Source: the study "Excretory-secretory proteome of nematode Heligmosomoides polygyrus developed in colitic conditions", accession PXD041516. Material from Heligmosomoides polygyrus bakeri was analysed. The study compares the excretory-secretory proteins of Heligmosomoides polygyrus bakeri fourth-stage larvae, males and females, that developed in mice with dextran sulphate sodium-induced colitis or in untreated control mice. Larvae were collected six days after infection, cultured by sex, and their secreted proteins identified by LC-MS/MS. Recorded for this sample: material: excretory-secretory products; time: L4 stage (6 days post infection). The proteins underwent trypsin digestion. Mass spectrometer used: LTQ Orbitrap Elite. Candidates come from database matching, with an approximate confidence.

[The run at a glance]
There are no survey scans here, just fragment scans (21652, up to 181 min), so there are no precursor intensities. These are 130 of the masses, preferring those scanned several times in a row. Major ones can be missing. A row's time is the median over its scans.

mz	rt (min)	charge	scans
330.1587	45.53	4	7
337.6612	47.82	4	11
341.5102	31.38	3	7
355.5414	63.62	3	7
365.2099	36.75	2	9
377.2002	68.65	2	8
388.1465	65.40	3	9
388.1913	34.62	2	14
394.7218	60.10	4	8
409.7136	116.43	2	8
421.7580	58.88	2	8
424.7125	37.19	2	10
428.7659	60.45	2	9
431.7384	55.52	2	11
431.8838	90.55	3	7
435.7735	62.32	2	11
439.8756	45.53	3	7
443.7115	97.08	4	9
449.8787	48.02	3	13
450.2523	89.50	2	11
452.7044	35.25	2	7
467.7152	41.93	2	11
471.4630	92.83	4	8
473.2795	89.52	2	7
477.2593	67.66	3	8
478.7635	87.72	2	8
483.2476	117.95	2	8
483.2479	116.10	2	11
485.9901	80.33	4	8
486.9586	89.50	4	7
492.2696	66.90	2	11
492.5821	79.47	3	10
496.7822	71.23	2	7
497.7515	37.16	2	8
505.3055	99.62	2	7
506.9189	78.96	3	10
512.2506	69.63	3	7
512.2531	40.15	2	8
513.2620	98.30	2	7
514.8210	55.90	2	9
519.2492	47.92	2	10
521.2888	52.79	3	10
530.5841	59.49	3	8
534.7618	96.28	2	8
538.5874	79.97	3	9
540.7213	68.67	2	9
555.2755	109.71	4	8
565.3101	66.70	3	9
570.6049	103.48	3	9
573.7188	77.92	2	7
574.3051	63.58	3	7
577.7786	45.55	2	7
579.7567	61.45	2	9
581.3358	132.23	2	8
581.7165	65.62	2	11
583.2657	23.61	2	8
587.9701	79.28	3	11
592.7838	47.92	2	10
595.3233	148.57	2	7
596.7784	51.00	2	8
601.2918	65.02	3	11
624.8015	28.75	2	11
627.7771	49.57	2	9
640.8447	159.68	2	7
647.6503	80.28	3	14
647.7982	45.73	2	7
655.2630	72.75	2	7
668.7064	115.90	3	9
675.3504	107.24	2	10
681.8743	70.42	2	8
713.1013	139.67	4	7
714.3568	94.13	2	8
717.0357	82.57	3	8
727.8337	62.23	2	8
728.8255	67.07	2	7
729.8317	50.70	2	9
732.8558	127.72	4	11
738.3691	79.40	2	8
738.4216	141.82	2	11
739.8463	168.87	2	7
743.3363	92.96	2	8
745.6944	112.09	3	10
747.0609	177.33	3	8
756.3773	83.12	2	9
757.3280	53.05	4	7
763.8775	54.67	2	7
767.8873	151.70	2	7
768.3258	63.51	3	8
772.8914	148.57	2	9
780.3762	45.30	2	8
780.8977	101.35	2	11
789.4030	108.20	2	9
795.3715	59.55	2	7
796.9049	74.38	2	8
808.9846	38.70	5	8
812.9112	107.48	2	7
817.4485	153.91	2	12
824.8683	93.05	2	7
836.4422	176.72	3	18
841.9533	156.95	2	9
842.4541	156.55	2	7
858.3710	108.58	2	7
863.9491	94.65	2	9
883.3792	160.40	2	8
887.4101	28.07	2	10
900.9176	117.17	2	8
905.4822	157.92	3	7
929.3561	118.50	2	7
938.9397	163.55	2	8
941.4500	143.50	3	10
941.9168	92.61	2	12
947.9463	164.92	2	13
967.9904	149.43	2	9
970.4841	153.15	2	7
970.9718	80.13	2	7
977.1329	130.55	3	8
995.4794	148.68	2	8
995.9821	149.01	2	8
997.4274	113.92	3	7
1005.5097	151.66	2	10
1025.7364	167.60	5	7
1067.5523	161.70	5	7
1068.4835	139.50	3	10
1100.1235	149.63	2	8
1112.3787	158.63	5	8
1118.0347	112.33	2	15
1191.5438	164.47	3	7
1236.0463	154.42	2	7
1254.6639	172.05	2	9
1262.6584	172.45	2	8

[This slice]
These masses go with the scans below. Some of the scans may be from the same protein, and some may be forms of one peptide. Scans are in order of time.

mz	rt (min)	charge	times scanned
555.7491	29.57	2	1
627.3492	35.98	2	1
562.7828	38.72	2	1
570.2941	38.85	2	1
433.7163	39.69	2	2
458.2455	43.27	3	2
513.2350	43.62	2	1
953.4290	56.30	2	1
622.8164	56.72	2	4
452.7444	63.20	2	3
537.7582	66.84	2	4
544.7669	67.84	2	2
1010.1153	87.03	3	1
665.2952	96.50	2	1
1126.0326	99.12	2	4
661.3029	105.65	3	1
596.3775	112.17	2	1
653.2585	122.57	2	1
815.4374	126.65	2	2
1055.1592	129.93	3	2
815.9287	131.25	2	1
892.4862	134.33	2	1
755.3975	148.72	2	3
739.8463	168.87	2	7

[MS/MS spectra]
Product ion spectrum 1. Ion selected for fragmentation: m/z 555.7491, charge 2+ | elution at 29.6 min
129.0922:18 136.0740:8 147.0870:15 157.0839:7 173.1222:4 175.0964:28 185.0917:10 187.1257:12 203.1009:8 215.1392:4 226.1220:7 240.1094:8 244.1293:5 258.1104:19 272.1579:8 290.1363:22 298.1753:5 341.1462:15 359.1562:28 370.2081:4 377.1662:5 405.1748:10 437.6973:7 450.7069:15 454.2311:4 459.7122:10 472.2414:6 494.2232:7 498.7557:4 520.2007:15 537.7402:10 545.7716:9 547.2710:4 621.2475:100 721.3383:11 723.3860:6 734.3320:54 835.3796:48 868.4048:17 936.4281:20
Fragment annotation: none made
Peptide candidates: unidentified

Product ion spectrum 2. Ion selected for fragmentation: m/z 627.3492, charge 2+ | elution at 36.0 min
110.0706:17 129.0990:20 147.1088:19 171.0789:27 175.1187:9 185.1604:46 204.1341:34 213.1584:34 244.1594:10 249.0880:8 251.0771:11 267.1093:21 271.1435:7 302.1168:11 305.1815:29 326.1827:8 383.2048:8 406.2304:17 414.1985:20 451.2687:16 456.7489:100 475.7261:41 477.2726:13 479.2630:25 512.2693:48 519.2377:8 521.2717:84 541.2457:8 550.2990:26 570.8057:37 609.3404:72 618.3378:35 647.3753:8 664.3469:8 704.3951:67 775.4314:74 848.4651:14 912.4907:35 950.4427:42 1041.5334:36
Fragment annotation:
110.07,H immonium
204.13,y2
213.16,b2
267.11,internal EH
305.18,y3
406.23,y4
451.27,a4
456.75,y10(2+)
477.27,y5
479.26,b4
512.27,y11-H2O(2+)
521.27,y11(2+)
550.30,b5
570.81,y12(2+)
618.34,prec-H2O(2+)
647.38,y7
664.35,b7
704.40,y8
775.43,y9
848.47,b9
912.49,y10
1041.53,y11
Peptide candidates:
1. LVEHAGGIATTGK: probable, 90%
Protein: Fructose-1,6-bisphosphatase 1 (HPBE_LOCUS819, A0A183F3S6)

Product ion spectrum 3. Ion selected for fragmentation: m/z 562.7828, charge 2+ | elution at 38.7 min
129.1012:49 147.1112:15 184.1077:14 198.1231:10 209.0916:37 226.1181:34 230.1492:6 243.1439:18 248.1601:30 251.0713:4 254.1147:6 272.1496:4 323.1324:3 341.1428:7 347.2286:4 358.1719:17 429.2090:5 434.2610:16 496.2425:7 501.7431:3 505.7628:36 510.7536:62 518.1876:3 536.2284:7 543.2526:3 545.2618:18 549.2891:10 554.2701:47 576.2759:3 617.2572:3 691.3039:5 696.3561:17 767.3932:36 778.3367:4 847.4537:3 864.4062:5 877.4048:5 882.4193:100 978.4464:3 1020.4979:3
Fragment annotation:
129.10,y1-H2O
147.11,y1
226.12,b2-NH3
230.15,y2-H2O
243.14,b2
248.16,y2
341.14,b3-NH3
347.23,y3
358.17,b3
429.21,b4
434.26,y4
505.76,y9(2+)
549.29,y5
554.27,prec-NH3(2+)
576.28,b5
691.30,b6
696.36,y6
767.39,y7
778.34,b7
864.41,y8-H2O
877.40,b8
882.42,y8
978.45,b9
Peptide candidates:
1. NKDAFDSVTK: secure, 99%
Protein: Lipocln_cytosolic_FA-bd_dom domain-containing protein (HPBE_LOCUS2294, A0A183F801)

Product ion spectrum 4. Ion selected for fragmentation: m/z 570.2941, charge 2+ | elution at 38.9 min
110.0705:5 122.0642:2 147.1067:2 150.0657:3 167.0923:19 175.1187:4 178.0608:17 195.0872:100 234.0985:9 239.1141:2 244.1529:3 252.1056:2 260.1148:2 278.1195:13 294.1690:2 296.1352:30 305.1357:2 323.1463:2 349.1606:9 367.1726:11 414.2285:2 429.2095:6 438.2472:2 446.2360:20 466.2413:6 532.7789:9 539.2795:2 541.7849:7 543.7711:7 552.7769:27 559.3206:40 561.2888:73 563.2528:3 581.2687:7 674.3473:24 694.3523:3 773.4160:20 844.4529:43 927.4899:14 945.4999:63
Fragment annotation:
110.07,H immonium
167.09,a2
175.12,y1
195.09,b2
239.11,internal HT
296.14,b3
349.16,b4-H2O
367.17,b4
429.21,y4-NH3
438.25,a5
446.24,y4
466.24,b5
532.78,y10-H2O(2+)
541.78,y10(2+)
559.32,y5
561.29,prec-H2O(2+)
563.25,b6-H2O
581.27,b6
674.35,y6
694.35,b7
773.42,y7
844.45,y8
927.49,y9-H2O
945.50,y9
Peptide candidates:
1. GHTAVDIPSSR: secure, 99%
Protein: PRKCSH-like domain-containing protein (HPBE_LOCUS24353, A0A183GNT4)

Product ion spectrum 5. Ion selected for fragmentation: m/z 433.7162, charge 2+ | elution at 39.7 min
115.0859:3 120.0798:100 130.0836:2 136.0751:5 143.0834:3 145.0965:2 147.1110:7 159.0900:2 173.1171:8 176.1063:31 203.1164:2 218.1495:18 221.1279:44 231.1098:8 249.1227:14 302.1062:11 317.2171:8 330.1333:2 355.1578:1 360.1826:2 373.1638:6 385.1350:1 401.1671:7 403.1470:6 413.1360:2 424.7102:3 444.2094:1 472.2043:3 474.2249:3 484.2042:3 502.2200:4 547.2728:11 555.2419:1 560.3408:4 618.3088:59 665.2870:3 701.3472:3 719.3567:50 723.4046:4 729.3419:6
Fragment annotation: none made
Peptide candidates: unknown

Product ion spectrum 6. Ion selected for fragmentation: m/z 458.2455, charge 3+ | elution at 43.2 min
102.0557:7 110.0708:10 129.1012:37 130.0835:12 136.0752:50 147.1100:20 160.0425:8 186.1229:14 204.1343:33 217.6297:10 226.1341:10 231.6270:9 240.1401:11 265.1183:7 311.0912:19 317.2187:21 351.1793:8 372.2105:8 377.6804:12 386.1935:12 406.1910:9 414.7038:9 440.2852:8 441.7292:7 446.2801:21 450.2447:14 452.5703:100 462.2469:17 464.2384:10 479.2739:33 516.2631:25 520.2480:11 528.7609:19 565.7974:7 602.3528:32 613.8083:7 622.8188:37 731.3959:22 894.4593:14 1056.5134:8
Fragment annotation:
102.06,E immonium
110.07,H immonium
129.10,y1-H2O
136.08,Y immonium
186.12,y2-H2O
204.13,y2
231.63,b4-NH3(2+)
240.14,b4(2+)
317.22,y3
351.18,internal NVH
377.68,b6-NH3(2+)
386.19,b6(2+)
406.19,b7-NH3(2+)
414.70,b7(2+)
452.57,prec-NH3(3+)
462.25,b4-NH3
464.24,b8(2+)
479.27,b4
516.26,y9(2+)
520.25,b9-NH3(2+)
528.76,b9(2+)
565.80,y10(2+)
602.35,y6
613.81,b11(2+)
622.82,y11(2+)
731.40,y7
894.46,y8
1056.51,b9
Peptide candidates:
1. KNVHYEGVELGK: secure, 99%
Protein: FABP domain-containing protein (HPBE_LOCUS19360, A0A183GBA0)

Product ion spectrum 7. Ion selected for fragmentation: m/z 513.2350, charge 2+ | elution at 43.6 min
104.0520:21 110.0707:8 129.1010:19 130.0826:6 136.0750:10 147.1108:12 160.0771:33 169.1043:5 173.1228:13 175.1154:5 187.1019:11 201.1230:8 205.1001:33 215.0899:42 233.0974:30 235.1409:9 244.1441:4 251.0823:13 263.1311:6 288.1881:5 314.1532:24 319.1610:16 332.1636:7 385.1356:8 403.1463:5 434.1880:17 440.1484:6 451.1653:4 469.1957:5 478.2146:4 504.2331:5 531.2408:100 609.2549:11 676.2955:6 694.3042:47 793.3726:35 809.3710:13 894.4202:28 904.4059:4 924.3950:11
Fragment annotation:
104.05,M immonium
129.10,y1-H2O
136.08,Y immonium
147.11,y1
201.12,internal TV
205.10,a2
233.10,b2
314.15,b3-H2O
319.16,y3
332.16,b3
385.14,internal PN(deam)GD
434.19,y4
504.23,prec-H2O(2+)
531.24,y5
676.30,y6-H2O
694.30,y6
793.37,y7
894.42,y8
Peptide candidates:
1. MTVYPN(deam)GDK: secure, 99%
Protein: Lipocln_cytosolic_FA-bd_dom domain-containing protein (HPBE_LOCUS2294, A0A183F801)

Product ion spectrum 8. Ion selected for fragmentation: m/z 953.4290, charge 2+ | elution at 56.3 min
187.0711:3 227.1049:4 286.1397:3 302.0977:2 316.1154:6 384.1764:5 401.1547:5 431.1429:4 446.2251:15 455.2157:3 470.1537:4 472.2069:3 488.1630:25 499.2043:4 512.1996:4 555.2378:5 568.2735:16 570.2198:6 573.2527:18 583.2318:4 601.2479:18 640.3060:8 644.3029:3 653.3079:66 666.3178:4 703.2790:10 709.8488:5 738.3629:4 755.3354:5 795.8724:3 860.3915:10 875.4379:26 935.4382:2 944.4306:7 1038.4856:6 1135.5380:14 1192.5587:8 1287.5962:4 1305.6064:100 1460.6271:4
Fragment annotation:
187.07,b2
286.14,internal DGL
302.10,internal EDG
316.12,b3
431.14,b4
446.23,y4
470.15,b5-H2O
488.16,b5
568.27,y11(2+)
573.25,a6
583.23,b6-H2O
601.25,b6
640.31,y6
644.30,y13-H2O(2+)
653.31,y13(2+)
709.85,y14(2+)
738.36,y15(2+)
755.34,y7
795.87,y16(2+)
860.39,y17(2+)
944.43,prec-H2O(2+)
1038.49,y10
1135.54,y11
1192.56,y12
1287.60,y13-H2O
1305.61,y13
1460.63,b15
Peptide candidates:
1. DAEDGLP(ox)GPP(ox)GLDGHP(ox)GEK: favoured, 75%
Protein: Collagen triple helix repeat protein (HPBE_LOCUS23257, A0A183GKN8), if the peptide is right

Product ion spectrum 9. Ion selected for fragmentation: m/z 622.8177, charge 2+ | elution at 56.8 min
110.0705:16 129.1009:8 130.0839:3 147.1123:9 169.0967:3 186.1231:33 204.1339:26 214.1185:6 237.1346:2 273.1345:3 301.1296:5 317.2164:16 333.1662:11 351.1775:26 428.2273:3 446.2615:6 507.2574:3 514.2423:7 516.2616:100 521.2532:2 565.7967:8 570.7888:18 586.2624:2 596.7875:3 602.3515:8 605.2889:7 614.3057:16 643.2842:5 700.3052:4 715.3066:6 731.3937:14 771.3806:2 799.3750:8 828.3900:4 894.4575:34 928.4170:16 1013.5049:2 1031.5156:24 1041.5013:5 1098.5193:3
Compared with scan 6, this peptide measures about 128.09 Da lighter. Shared peaks include that scan's y2, y3, y6, y7, y8, y9(2+) and y10(2+). Shifted by that mass: scan 6's b4 to 351.18 (b3 here), b9 to 928.42 (b8 here).
Fragment annotation:
110.07,H immonium
129.10,y1-H2O
130.08,y1-NH3
147.11,y1
186.12,a2
204.13,y2
214.12,b2
237.13,internal VH
273.13,internal HY-CO
301.13,internal HY
317.22,y3
333.17,b3-H2O
351.18,b3
446.26,y4
507.26,y9-H2O(2+)
514.24,b4
516.26,y9(2+)
521.25,b9(2+)
565.80,y10(2+)
602.35,y6
614.31,prec-NH3(2+)
643.28,b5
700.31,b6
731.39,y7
771.38,a7
799.38,b7
894.46,y8
928.42,b8
1013.50,y9-H2O
1031.52,y9
1041.50,b9
1098.52,b10
Peptide candidates:
1. NVHYEGVELGK: secure, 99%
Protein: FABP domain-containing protein (HPBE_LOCUS19360, A0A183GBA0)

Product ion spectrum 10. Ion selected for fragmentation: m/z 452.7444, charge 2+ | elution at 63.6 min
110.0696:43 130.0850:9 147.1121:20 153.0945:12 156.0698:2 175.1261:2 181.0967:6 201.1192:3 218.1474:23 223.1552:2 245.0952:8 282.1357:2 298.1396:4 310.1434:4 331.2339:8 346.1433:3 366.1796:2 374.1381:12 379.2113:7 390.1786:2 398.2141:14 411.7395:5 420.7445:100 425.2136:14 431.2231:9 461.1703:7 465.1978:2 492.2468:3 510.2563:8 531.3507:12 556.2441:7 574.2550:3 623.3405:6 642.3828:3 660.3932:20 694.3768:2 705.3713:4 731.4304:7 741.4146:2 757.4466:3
Fragment annotation:
130.09,y1-NH3
147.11,y1
218.15,y2
331.23,y3
420.74,prec-CH4SO(2+)
461.17,b4
510.26,b5-CH4SO
556.24,b5-H2O
574.26,b5
623.34,b6-CH4SO
694.38,b7-CH4SO
757.45,y7
Peptide candidates:
1. M(ox)DTPILAK: favoured, 80%
Protein: INVERT_DEFENSINS domain-containing protein (HPBE_LOCUS9949, A0A183FQE0), if the peptide is right

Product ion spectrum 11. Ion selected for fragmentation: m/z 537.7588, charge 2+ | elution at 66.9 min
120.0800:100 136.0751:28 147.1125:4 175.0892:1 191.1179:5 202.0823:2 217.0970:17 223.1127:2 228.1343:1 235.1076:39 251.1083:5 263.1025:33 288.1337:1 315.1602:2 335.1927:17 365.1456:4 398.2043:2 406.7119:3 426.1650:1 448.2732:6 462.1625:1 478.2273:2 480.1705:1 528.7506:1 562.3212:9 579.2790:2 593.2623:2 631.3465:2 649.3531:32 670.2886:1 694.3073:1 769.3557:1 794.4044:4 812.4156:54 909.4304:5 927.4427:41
Fragment annotation:
120.08,F immonium
136.08,Y immonium
147.11,y1
202.08,internal SN
228.13,internal NL
235.11,a2
263.10,b2
335.19,y3
365.15,internal YSN
406.71,y7(2+)
426.17,b3
448.27,y4
478.23,internal YSNL
480.17,internal DYSN
528.75,prec-H2O(2+)
562.32,y5
631.35,y6-H2O
649.35,y6
794.40,y7-H2O
812.42,y7
909.43,y8-H2O
927.44,y8
Peptide candidates:
1. FDYSNLTSK: secure, 99%
Protein: FABP domain-containing protein (HPBE_LOCUS19360, A0A183GBA0)

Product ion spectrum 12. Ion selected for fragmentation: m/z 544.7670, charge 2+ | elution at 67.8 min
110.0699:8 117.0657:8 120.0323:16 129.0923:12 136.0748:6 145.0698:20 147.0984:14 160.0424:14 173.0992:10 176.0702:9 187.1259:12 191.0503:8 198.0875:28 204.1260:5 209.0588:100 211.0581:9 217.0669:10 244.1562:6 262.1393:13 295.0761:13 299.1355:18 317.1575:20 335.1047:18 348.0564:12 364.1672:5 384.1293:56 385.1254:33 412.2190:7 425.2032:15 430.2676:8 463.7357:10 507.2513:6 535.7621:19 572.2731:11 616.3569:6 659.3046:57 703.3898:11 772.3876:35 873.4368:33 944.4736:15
Fragment annotation:
117.07,a2
136.07,Y immonium
198.09,b3-H2O
262.14,y2
299.14,b4-H2O
412.22,b5-H2O
425.20,y3
463.74,y8-H2O(2+)
507.25,y9-H2O(2+)
535.76,prec-H2O(2+)
572.27,y4
659.30,y5
772.39,y6
873.44,y7
944.47,y8
Peptide candidates:
1. GSATISFYDK: secure, 99%
Protein: Lipocln_cytosolic_FA-bd_dom domain-containing protein (HPBE_LOCUS2294, A0A183F801)

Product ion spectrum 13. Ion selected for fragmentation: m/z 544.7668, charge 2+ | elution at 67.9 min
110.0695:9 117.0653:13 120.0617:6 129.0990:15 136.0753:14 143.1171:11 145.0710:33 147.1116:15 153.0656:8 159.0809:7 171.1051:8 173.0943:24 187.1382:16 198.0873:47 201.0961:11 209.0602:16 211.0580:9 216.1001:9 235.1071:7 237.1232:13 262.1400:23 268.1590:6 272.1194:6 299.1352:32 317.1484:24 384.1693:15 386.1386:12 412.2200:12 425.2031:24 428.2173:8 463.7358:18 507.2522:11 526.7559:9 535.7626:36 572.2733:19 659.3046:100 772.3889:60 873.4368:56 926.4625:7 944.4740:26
Same precursor as scan 12 and at about the same time. Recurring here: that scan's y2, y3, y4, y5, y6, y7 and y8.
Fragment annotation:
117.07,a2
136.08,Y immonium
147.11,y1
173.09,internal AT
198.09,b3-H2O
216.10,b3
235.11,internal SF
262.14,y2
299.14,b4-H2O
317.15,b4
412.22,b5-H2O
425.20,y3
428.22,y7-H2O(2+)
463.74,y8-H2O(2+)
507.25,y9-H2O(2+)
535.76,prec-H2O(2+)
572.27,y4
659.30,y5
772.39,y6
873.44,y7
926.46,y8-H2O
944.47,y8
Peptide candidates:
1. GSATISFYDK: secure, 99%
Protein: Lipocln_cytosolic_FA-bd_dom domain-containing protein (HPBE_LOCUS2294, A0A183F801)

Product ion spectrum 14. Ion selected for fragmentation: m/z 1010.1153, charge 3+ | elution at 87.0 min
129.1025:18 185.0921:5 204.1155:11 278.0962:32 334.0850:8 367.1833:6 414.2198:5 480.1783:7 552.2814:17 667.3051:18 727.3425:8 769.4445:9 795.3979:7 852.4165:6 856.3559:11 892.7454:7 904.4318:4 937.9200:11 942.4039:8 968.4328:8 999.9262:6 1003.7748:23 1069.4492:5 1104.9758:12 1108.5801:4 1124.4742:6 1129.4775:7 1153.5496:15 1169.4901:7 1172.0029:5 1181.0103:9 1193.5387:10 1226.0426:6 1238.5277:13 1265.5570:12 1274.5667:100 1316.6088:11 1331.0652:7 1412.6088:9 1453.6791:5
Fragment annotation:
129.10,y1-H2O
185.09,b2-H2O
334.09,b3-H2O
552.28,y5
667.31,y6
727.34,y13(2+)
856.36,b15(2+)
892.75,y24(3+)
968.43,y17(2+)
1003.77,prec-H2O(3+)
1069.45,y19(2+)
1104.98,y20(2+)
1124.47,b20(2+)
1153.55,y11
1169.49,y21(2+)
1172.00,b21-H2O(2+)
1181.01,b21(2+)
1226.04,y22(2+)
1238.53,b22(2+)
1265.56,y23-H2O(2+)
1274.57,y23(2+)
1316.61,y12
1331.07,b24(2+)
1412.61,b25(2+)
1453.68,y13
Peptide candidates:
1. TTC(mmts)KPLEASDSMTYHYSQGTIN(deam)GQYGK via the M+1 peak: probable, 90%
Protein: SCPU domain-containing protein (HPBE_LOCUS32, A0A183F1U0)

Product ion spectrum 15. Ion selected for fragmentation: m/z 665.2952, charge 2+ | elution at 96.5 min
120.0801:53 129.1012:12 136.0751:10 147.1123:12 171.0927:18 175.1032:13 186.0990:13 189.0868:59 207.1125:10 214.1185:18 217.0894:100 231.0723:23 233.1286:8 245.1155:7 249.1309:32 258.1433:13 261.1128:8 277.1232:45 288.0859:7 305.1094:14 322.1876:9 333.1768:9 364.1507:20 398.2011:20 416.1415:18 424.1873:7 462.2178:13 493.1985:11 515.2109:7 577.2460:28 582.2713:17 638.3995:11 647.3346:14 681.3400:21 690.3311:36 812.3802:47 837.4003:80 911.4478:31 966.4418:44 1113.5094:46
Fragment annotation:
120.08,F immonium
129.10,y1-H2O
147.11,y1
189.09,a2
333.18,y3
364.15,b3
424.19,internal FEF
462.22,y4
577.25,y5
690.33,y6
837.40,y7
966.44,y8
1113.51,y9
Peptide candidates:
1. SEFEFLDEDAK: secure, 99%
Protein: Probable prefoldin subunit 6 (A0A183GJR2)

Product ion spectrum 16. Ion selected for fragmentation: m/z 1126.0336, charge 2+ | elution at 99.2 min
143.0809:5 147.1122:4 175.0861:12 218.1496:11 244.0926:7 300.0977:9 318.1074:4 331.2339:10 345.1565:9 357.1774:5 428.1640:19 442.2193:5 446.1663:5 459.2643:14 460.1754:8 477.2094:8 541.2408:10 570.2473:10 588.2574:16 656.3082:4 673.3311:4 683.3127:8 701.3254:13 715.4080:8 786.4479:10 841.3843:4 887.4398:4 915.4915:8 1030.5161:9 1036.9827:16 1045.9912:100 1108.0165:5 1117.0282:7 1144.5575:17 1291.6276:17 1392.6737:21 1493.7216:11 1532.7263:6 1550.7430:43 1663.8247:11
Fragment annotation: none made
Peptide candidates: unassigned

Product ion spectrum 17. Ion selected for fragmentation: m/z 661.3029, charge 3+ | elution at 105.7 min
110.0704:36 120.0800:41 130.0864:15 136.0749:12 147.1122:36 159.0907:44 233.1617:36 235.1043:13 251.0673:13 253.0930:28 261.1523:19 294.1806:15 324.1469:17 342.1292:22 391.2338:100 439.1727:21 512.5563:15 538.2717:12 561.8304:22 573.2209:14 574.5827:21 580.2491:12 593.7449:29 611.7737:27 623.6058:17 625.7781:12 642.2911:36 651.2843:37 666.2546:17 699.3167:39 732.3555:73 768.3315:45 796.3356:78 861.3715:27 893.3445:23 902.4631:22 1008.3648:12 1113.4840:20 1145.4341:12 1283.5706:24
Fragment annotation:
110.07,H immonium
120.08,F immonium
130.09,y1-NH3
147.11,y1
233.16,a2
294.18,y2
342.13,internal PED
391.23,y3
574.58,y14(3+)
623.61,y15(3+)
625.78,b10(2+)
732.36,y6
796.34,b13(2+)
861.37,y14(2+)
1113.48,b9
Peptide candidates:
1. LFMQEFMEGHPEDPFK: probable, 85%
Protein: Aldo_ket_red domain-containing protein (HPBE_LOCUS16610, A0A3P8EHA3)

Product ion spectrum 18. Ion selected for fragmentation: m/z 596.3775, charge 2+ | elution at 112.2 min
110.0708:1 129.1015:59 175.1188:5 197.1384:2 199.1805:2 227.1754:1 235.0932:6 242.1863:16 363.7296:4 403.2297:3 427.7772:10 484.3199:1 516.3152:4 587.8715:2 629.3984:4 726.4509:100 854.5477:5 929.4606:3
Fragment annotation:
175.12,y1
199.18,internal IL-CO
227.18,internal IL
242.19,internal LK
363.73,y6(2+)
403.23,y3
427.78,y7(2+)
484.32,y8(2+)
516.32,y4
629.40,y5
726.45,y6
854.55,y7
Peptide candidates:
1. (pyro)-QILKPLLVER: secure, 99%
Protein: glutaminyl-peptide cyclotransferase (A0A8L8K078)

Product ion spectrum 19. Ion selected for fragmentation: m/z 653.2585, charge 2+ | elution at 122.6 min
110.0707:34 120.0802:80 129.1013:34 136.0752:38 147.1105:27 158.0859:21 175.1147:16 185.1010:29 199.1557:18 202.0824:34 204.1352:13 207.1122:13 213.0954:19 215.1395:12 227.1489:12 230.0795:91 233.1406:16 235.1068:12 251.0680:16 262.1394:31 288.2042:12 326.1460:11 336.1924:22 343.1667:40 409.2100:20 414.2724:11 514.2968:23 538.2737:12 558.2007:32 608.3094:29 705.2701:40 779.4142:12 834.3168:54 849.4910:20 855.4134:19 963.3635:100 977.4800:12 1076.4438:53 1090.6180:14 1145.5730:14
Fragment annotation:
120.08,F immonium
129.10,y1-H2O
147.11,y1
202.08,a2
230.08,b2
262.14,y2
343.17,b3
409.21,y3
558.20,y4
705.27,y5
834.32,y6
963.36,y7
1076.44,y8
Peptide candidates:
1. NDLEEFC(mmts)FDK: secure, 99%
Protein: Phospholipase B-like (HPBE_LOCUS24155, A0A183GN86)

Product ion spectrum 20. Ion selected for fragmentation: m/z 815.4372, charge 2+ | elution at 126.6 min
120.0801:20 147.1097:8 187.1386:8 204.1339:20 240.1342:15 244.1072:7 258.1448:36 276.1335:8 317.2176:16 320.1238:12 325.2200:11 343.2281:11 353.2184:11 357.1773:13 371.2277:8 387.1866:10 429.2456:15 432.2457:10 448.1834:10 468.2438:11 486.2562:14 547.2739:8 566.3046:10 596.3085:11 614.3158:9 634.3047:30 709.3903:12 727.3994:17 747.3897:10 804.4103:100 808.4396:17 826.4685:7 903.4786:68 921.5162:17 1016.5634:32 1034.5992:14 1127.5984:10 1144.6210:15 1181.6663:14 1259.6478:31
Fragment annotation:
204.13,y2
240.13,b3-H2O
258.14,b3
317.22,y3
353.22,b4-H2O
357.18,internal LDQ
371.23,b4
387.19,internal GTLD
432.25,y4
468.24,b5-H2O
486.26,b5
547.27,y5
596.31,b6-H2O
614.32,b6
634.30,y6
709.39,b7-H2O
727.40,b7
747.39,y7
804.41,y8
826.47,b8
903.48,y9
1016.56,y10
1127.60,y11-NH3
1144.62,y11
1259.65,y12
Peptide candidates:
1. VGTLDQLVGLSDDLGK: secure, 99%
Protein: V-type proton ATPase subunit C (A0A183G630)

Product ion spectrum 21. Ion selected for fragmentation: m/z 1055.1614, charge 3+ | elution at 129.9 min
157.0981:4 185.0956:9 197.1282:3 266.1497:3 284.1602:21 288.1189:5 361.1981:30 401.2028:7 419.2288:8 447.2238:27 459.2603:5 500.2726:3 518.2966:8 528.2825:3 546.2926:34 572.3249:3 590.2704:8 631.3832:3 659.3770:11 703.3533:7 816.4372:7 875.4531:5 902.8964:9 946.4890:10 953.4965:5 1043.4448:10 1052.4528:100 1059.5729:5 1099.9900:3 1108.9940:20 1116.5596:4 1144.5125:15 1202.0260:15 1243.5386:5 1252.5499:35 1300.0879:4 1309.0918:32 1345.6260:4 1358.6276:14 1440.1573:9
Fragment annotation:
157.10,a2
197.13,internal PV
266.15,b3-H2O
284.16,b3
288.12,internal TDA
361.20,y2
401.20,internal ITDA
419.23,a4
447.22,b4
459.26,internal PVYV
518.30,a5
528.28,b5-H2O
546.29,b5
590.27,y4
631.38,a6
659.38,b6
703.35,y5
816.44,y6
875.45,b8
902.90,y15(2+)
946.49,b9
953.50,y7
1043.44,y18-H2O(2+)
1052.45,y18(2+)
1059.57,b10
1099.99,y19-H2O(2+)
1108.99,y19(2+)
1116.56,y8
1144.51,y20(2+)
1202.03,y21(2+)
1243.54,y22-H2O(2+)
1252.55,y22(2+)
1300.09,y23-H2O(2+)
1309.09,y23(2+)
1345.63,y10
1358.63,y24(2+)
1440.16,y25(2+)
Peptide candidates:
1. SPVYVITDALPSDGSEADNDYHLINDWR via the M+1 peak: secure, 99%
Protein: EGF-like domain-containing protein (HPBE_LOCUS7038, A0A3P7Z055)

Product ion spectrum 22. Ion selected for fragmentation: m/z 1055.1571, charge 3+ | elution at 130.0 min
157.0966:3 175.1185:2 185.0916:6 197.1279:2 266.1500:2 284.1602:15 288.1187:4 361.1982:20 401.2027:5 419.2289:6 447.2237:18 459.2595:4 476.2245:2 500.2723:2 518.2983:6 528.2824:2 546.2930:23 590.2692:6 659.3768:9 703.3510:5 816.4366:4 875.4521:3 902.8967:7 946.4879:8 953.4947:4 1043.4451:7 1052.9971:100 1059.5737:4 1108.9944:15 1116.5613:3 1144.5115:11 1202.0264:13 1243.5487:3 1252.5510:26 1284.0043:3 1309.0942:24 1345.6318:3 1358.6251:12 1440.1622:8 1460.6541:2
Fragment annotation:
157.10,a2
175.12,y1
185.09,b2
197.13,internal PV
266.15,b3-H2O
284.16,b3
288.12,internal TDA
361.20,y2
401.20,internal ITDA
419.23,a4
447.22,b4
459.26,internal PVYV
476.22,y3
518.30,a5
528.28,b5-H2O
546.29,b5
590.27,y4
659.38,b6
703.35,y5
816.44,y6
875.45,b8
902.90,y15(2+)
946.49,b9
953.49,y7
1043.45,y18-H2O(2+)
1059.57,b10
1108.99,y19(2+)
1116.56,y8
1144.51,y20(2+)
1202.03,y21(2+)
1243.55,y22-H2O(2+)
1252.55,y22(2+)
1309.09,y23(2+)
1345.63,y10
1358.63,y24(2+)
1440.16,y25(2+)
1460.65,y11
Peptide candidates:
1. SPVYVITDALPSDGSEADNDYHLINDWR via the M+1 peak: secure, 99%
Protein: EGF-like domain-containing protein (HPBE_LOCUS7038, A0A3P7Z055)

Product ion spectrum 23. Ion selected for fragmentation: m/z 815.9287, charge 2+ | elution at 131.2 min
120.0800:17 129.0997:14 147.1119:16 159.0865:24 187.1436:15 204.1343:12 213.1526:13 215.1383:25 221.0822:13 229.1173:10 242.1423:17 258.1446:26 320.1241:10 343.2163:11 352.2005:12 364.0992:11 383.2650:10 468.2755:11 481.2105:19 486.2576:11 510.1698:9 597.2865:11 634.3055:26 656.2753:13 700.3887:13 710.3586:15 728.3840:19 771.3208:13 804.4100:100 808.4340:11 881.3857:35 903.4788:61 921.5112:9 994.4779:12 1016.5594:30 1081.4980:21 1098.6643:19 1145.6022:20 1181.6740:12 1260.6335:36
Compared with scan 20, this peptide measures about 0.98 Da heavier. The peaks in common include scan 20's b3, b5, y2, y6, y8, y9 and y10. Shifted by that mass: scan 20's b7 to 728.38, y11 to 1145.60, y12 to 1260.63.
Fragment annotation:
129.10,a2
147.11,y1
187.14,internal TL-CO
204.13,y2
215.14,internal TL
229.12,internal LD
258.14,b3
383.27,internal LVGL
486.26,b5
597.29,b6-H2O
634.31,y6
700.39,a7
728.38,b7
804.41,y8
903.48,y9
1016.56,y10
1145.60,y11
1260.63,y12
Peptide candidates:
1. VGTLDQ(deam)LVGLSDDLGK: secure, 99%
Protein: V-type proton ATPase subunit C (A0A183G630)

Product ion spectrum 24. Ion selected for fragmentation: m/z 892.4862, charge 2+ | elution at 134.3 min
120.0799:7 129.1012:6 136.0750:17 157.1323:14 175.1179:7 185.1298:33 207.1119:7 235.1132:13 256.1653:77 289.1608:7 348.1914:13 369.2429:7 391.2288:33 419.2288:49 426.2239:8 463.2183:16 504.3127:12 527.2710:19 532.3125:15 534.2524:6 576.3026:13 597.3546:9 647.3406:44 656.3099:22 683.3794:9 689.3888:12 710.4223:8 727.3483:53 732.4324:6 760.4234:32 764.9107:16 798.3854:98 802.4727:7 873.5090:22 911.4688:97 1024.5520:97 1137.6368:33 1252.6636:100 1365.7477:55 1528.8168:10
Fragment annotation:
136.08,Y immonium
157.13,a2
175.12,y1
185.13,b2
256.17,b3
289.16,y2
348.19,internal LAY
419.23,b4
426.22,y3
463.22,internal AYID
527.27,y4
532.31,b5
647.34,b6
656.31,y5
683.38,y12(2+)
727.35,y6
732.43,a7
760.42,b7
764.91,y13(2+)
798.39,y7
873.51,b8
911.47,y8
1024.55,y9
1137.64,y10
1252.66,y11
1365.75,y12
1528.82,y13
Peptide candidates:
1. ALAYIDILLAAETHNR: secure, 99%
Protein: Mitochondrial fission 1 protein (HPBE_LOCUS7684, A0A183FKK2)

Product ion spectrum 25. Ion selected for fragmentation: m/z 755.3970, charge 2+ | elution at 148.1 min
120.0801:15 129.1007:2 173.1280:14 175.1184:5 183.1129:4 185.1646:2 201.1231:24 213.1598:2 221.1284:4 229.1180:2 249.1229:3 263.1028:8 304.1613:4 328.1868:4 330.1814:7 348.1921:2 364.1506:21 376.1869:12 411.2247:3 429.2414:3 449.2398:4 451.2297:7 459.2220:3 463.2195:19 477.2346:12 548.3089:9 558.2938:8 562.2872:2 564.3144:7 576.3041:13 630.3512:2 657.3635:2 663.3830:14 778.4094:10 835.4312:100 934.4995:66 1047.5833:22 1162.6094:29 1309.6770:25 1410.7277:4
Fragment annotation:
120.08,F immonium
173.13,a2
175.12,y1
183.11,b2-H2O
185.16,internal LV-CO
201.12,b2
213.16,internal LV
221.13,internal TF-CO
229.12,internal DL
249.12,internal TF
263.10,internal FD
304.16,y2
328.19,internal DLV
330.18,b3-H2O
348.19,b3
364.15,internal TFD
376.19,internal FDL
451.23,y3
463.22,b4
477.23,internal TFDL
548.31,a5
558.29,b5-H2O
564.31,y4
576.30,b5
657.36,b6-H2O
663.38,y5
778.41,y6
835.43,y7
934.50,y8
1047.58,y9
1162.61,y10
1309.68,y11
1410.73,y12
Peptide candidates:
1. VTFDLVGDVLFER: probable, 90%
Protein: FABP domain-containing protein (HPBE_LOCUS19360, A0A183GBA0)

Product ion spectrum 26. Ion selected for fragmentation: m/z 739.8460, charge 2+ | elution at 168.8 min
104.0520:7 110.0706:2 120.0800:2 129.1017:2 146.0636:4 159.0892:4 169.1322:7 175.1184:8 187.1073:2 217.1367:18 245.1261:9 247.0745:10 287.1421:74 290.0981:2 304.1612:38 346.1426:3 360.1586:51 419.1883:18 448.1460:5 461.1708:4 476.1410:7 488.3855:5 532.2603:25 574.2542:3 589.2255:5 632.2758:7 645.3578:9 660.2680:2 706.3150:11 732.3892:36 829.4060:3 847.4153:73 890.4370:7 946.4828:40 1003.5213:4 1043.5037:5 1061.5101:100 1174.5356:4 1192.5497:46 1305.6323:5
Fragment annotation:
104.05,M immonium
146.06,a1
175.12,y1
247.07,internal MD
287.14,b2
304.16,y2
346.14,internal MDV
360.16,internal LMD
419.19,y3
461.17,internal MDVD
632.28,b5
645.36,y5
732.39,y6
829.41,y7-H2O
847.42,y7
946.48,y8
1043.50,y9-H2O
1061.51,y9
1174.54,y10-H2O
1192.55,y10
1305.63,y11
Peptide candidates:
1. (ac)-MLMDVDSILDER: secure, 99%
Protein: Mitochondrial fission 1 protein (HPBE_LOCUS7684, A0A183FKK2)

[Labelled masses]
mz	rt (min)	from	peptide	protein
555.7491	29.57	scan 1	unassigned	-
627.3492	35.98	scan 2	LVEHAGGIATTGK	Fructose-1,6-bisphosphatase 1 (A0A183F3S6)
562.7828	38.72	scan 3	NKDAFDSVTK	Lipocln_cytosolic_FA-bd_dom domain-containing protein (A0A183F801)
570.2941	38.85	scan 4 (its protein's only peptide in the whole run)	GHTAVDIPSSR	PRKCSH-like domain-containing protein (A0A183GNT4) (rests on one peptide)
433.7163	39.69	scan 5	unassigned	-
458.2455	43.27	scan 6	KNVHYEGVELGK	FABP domain-containing protein (A0A183GBA0)
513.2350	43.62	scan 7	MTVYPN(deam)GDK	Lipocln_cytosolic_FA-bd_dom domain-containing protein (A0A183F801)
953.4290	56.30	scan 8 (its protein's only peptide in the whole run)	DAEDGLP(ox)GPP(ox)GLDGHP(ox)GEK (uncertain)	Collagen triple helix repeat protein (A0A183GKN8), if the peptide is right (rests on one peptide)
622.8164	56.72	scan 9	NVHYEGVELGK	FABP domain-containing protein (A0A183GBA0)
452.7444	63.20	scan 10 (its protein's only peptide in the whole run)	M(ox)DTPILAK (uncertain)	INVERT_DEFENSINS domain-containing protein (A0A183FQE0), if the peptide is right (rests on one peptide)
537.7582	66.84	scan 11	FDYSNLTSK	FABP domain-containing protein (A0A183GBA0)
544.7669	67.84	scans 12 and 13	GSATISFYDK	Lipocln_cytosolic_FA-bd_dom domain-containing protein (A0A183F801)
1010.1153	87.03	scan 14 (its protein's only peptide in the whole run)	TTC(mmts)KPLEASDSMTYHYSQGTIN(deam)GQYGK via the M+1 peak	SCPU domain-containing protein (A0A183F1U0) (rests on one peptide)
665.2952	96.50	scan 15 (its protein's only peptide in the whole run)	SEFEFLDEDAK	Probable prefoldin subunit 6 (A0A183GJR2) (rests on one peptide)
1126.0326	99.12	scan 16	unassigned	-
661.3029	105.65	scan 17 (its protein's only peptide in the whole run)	LFMQEFMEGHPEDPFK	Aldo_ket_red domain-containing protein (A0A3P8EHA3) (rests on one peptide)
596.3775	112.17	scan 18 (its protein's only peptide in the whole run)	(pyro)-QILKPLLVER	glutaminyl-peptide cyclotransferase (A0A8L8K078) (rests on one peptide)
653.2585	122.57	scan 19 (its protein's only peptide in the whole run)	NDLEEFC(mmts)FDK	Phospholipase B-like (A0A183GN86) (rests on one peptide)
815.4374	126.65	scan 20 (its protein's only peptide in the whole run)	VGTLDQLVGLSDDLGK	V-type proton ATPase subunit C (A0A183G630) (rests on one peptide)
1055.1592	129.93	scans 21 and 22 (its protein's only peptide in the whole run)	SPVYVITDALPSDGSEADNDYHLINDWR via the M+1 peak	EGF-like domain-containing protein (A0A3P7Z055) (rests on one peptide)
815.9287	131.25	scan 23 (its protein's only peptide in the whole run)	VGTLDQ(deam)LVGLSDDLGK	V-type proton ATPase subunit C (A0A183G630) (rests on one peptide)
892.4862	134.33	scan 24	ALAYIDILLAAETHNR	Mitochondrial fission 1 protein (A0A183FKK2)
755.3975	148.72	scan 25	VTFDLVGDVLFER	FABP domain-containing protein (A0A183GBA0)
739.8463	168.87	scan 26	(ac)-MLMDVDSILDER	Mitochondrial fission 1 protein (A0A183FKK2)

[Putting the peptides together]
- Scans 3, 7, 12 and 13: 3 peptides of Lipocln_cytosolic_FA-bd_dom domain-containing protein (HPBE_LOCUS2294, A0A183F801). These scans cover residues 16-25 and 42-60 of its 101 residues.
- Scans 6, 9, 11 and 25: 4 peptides of FABP domain-containing protein (HPBE_LOCUS19360, A0A183GBA0). These scans cover residues 73-93 and 135-147 of its 192 residues.
- Scans 24 and 26: 2 peptides of Mitochondrial fission 1 protein (HPBE_LOCUS7684, A0A183FKK2). These scans cover residues 1-12 and 94-109 of its 152 residues.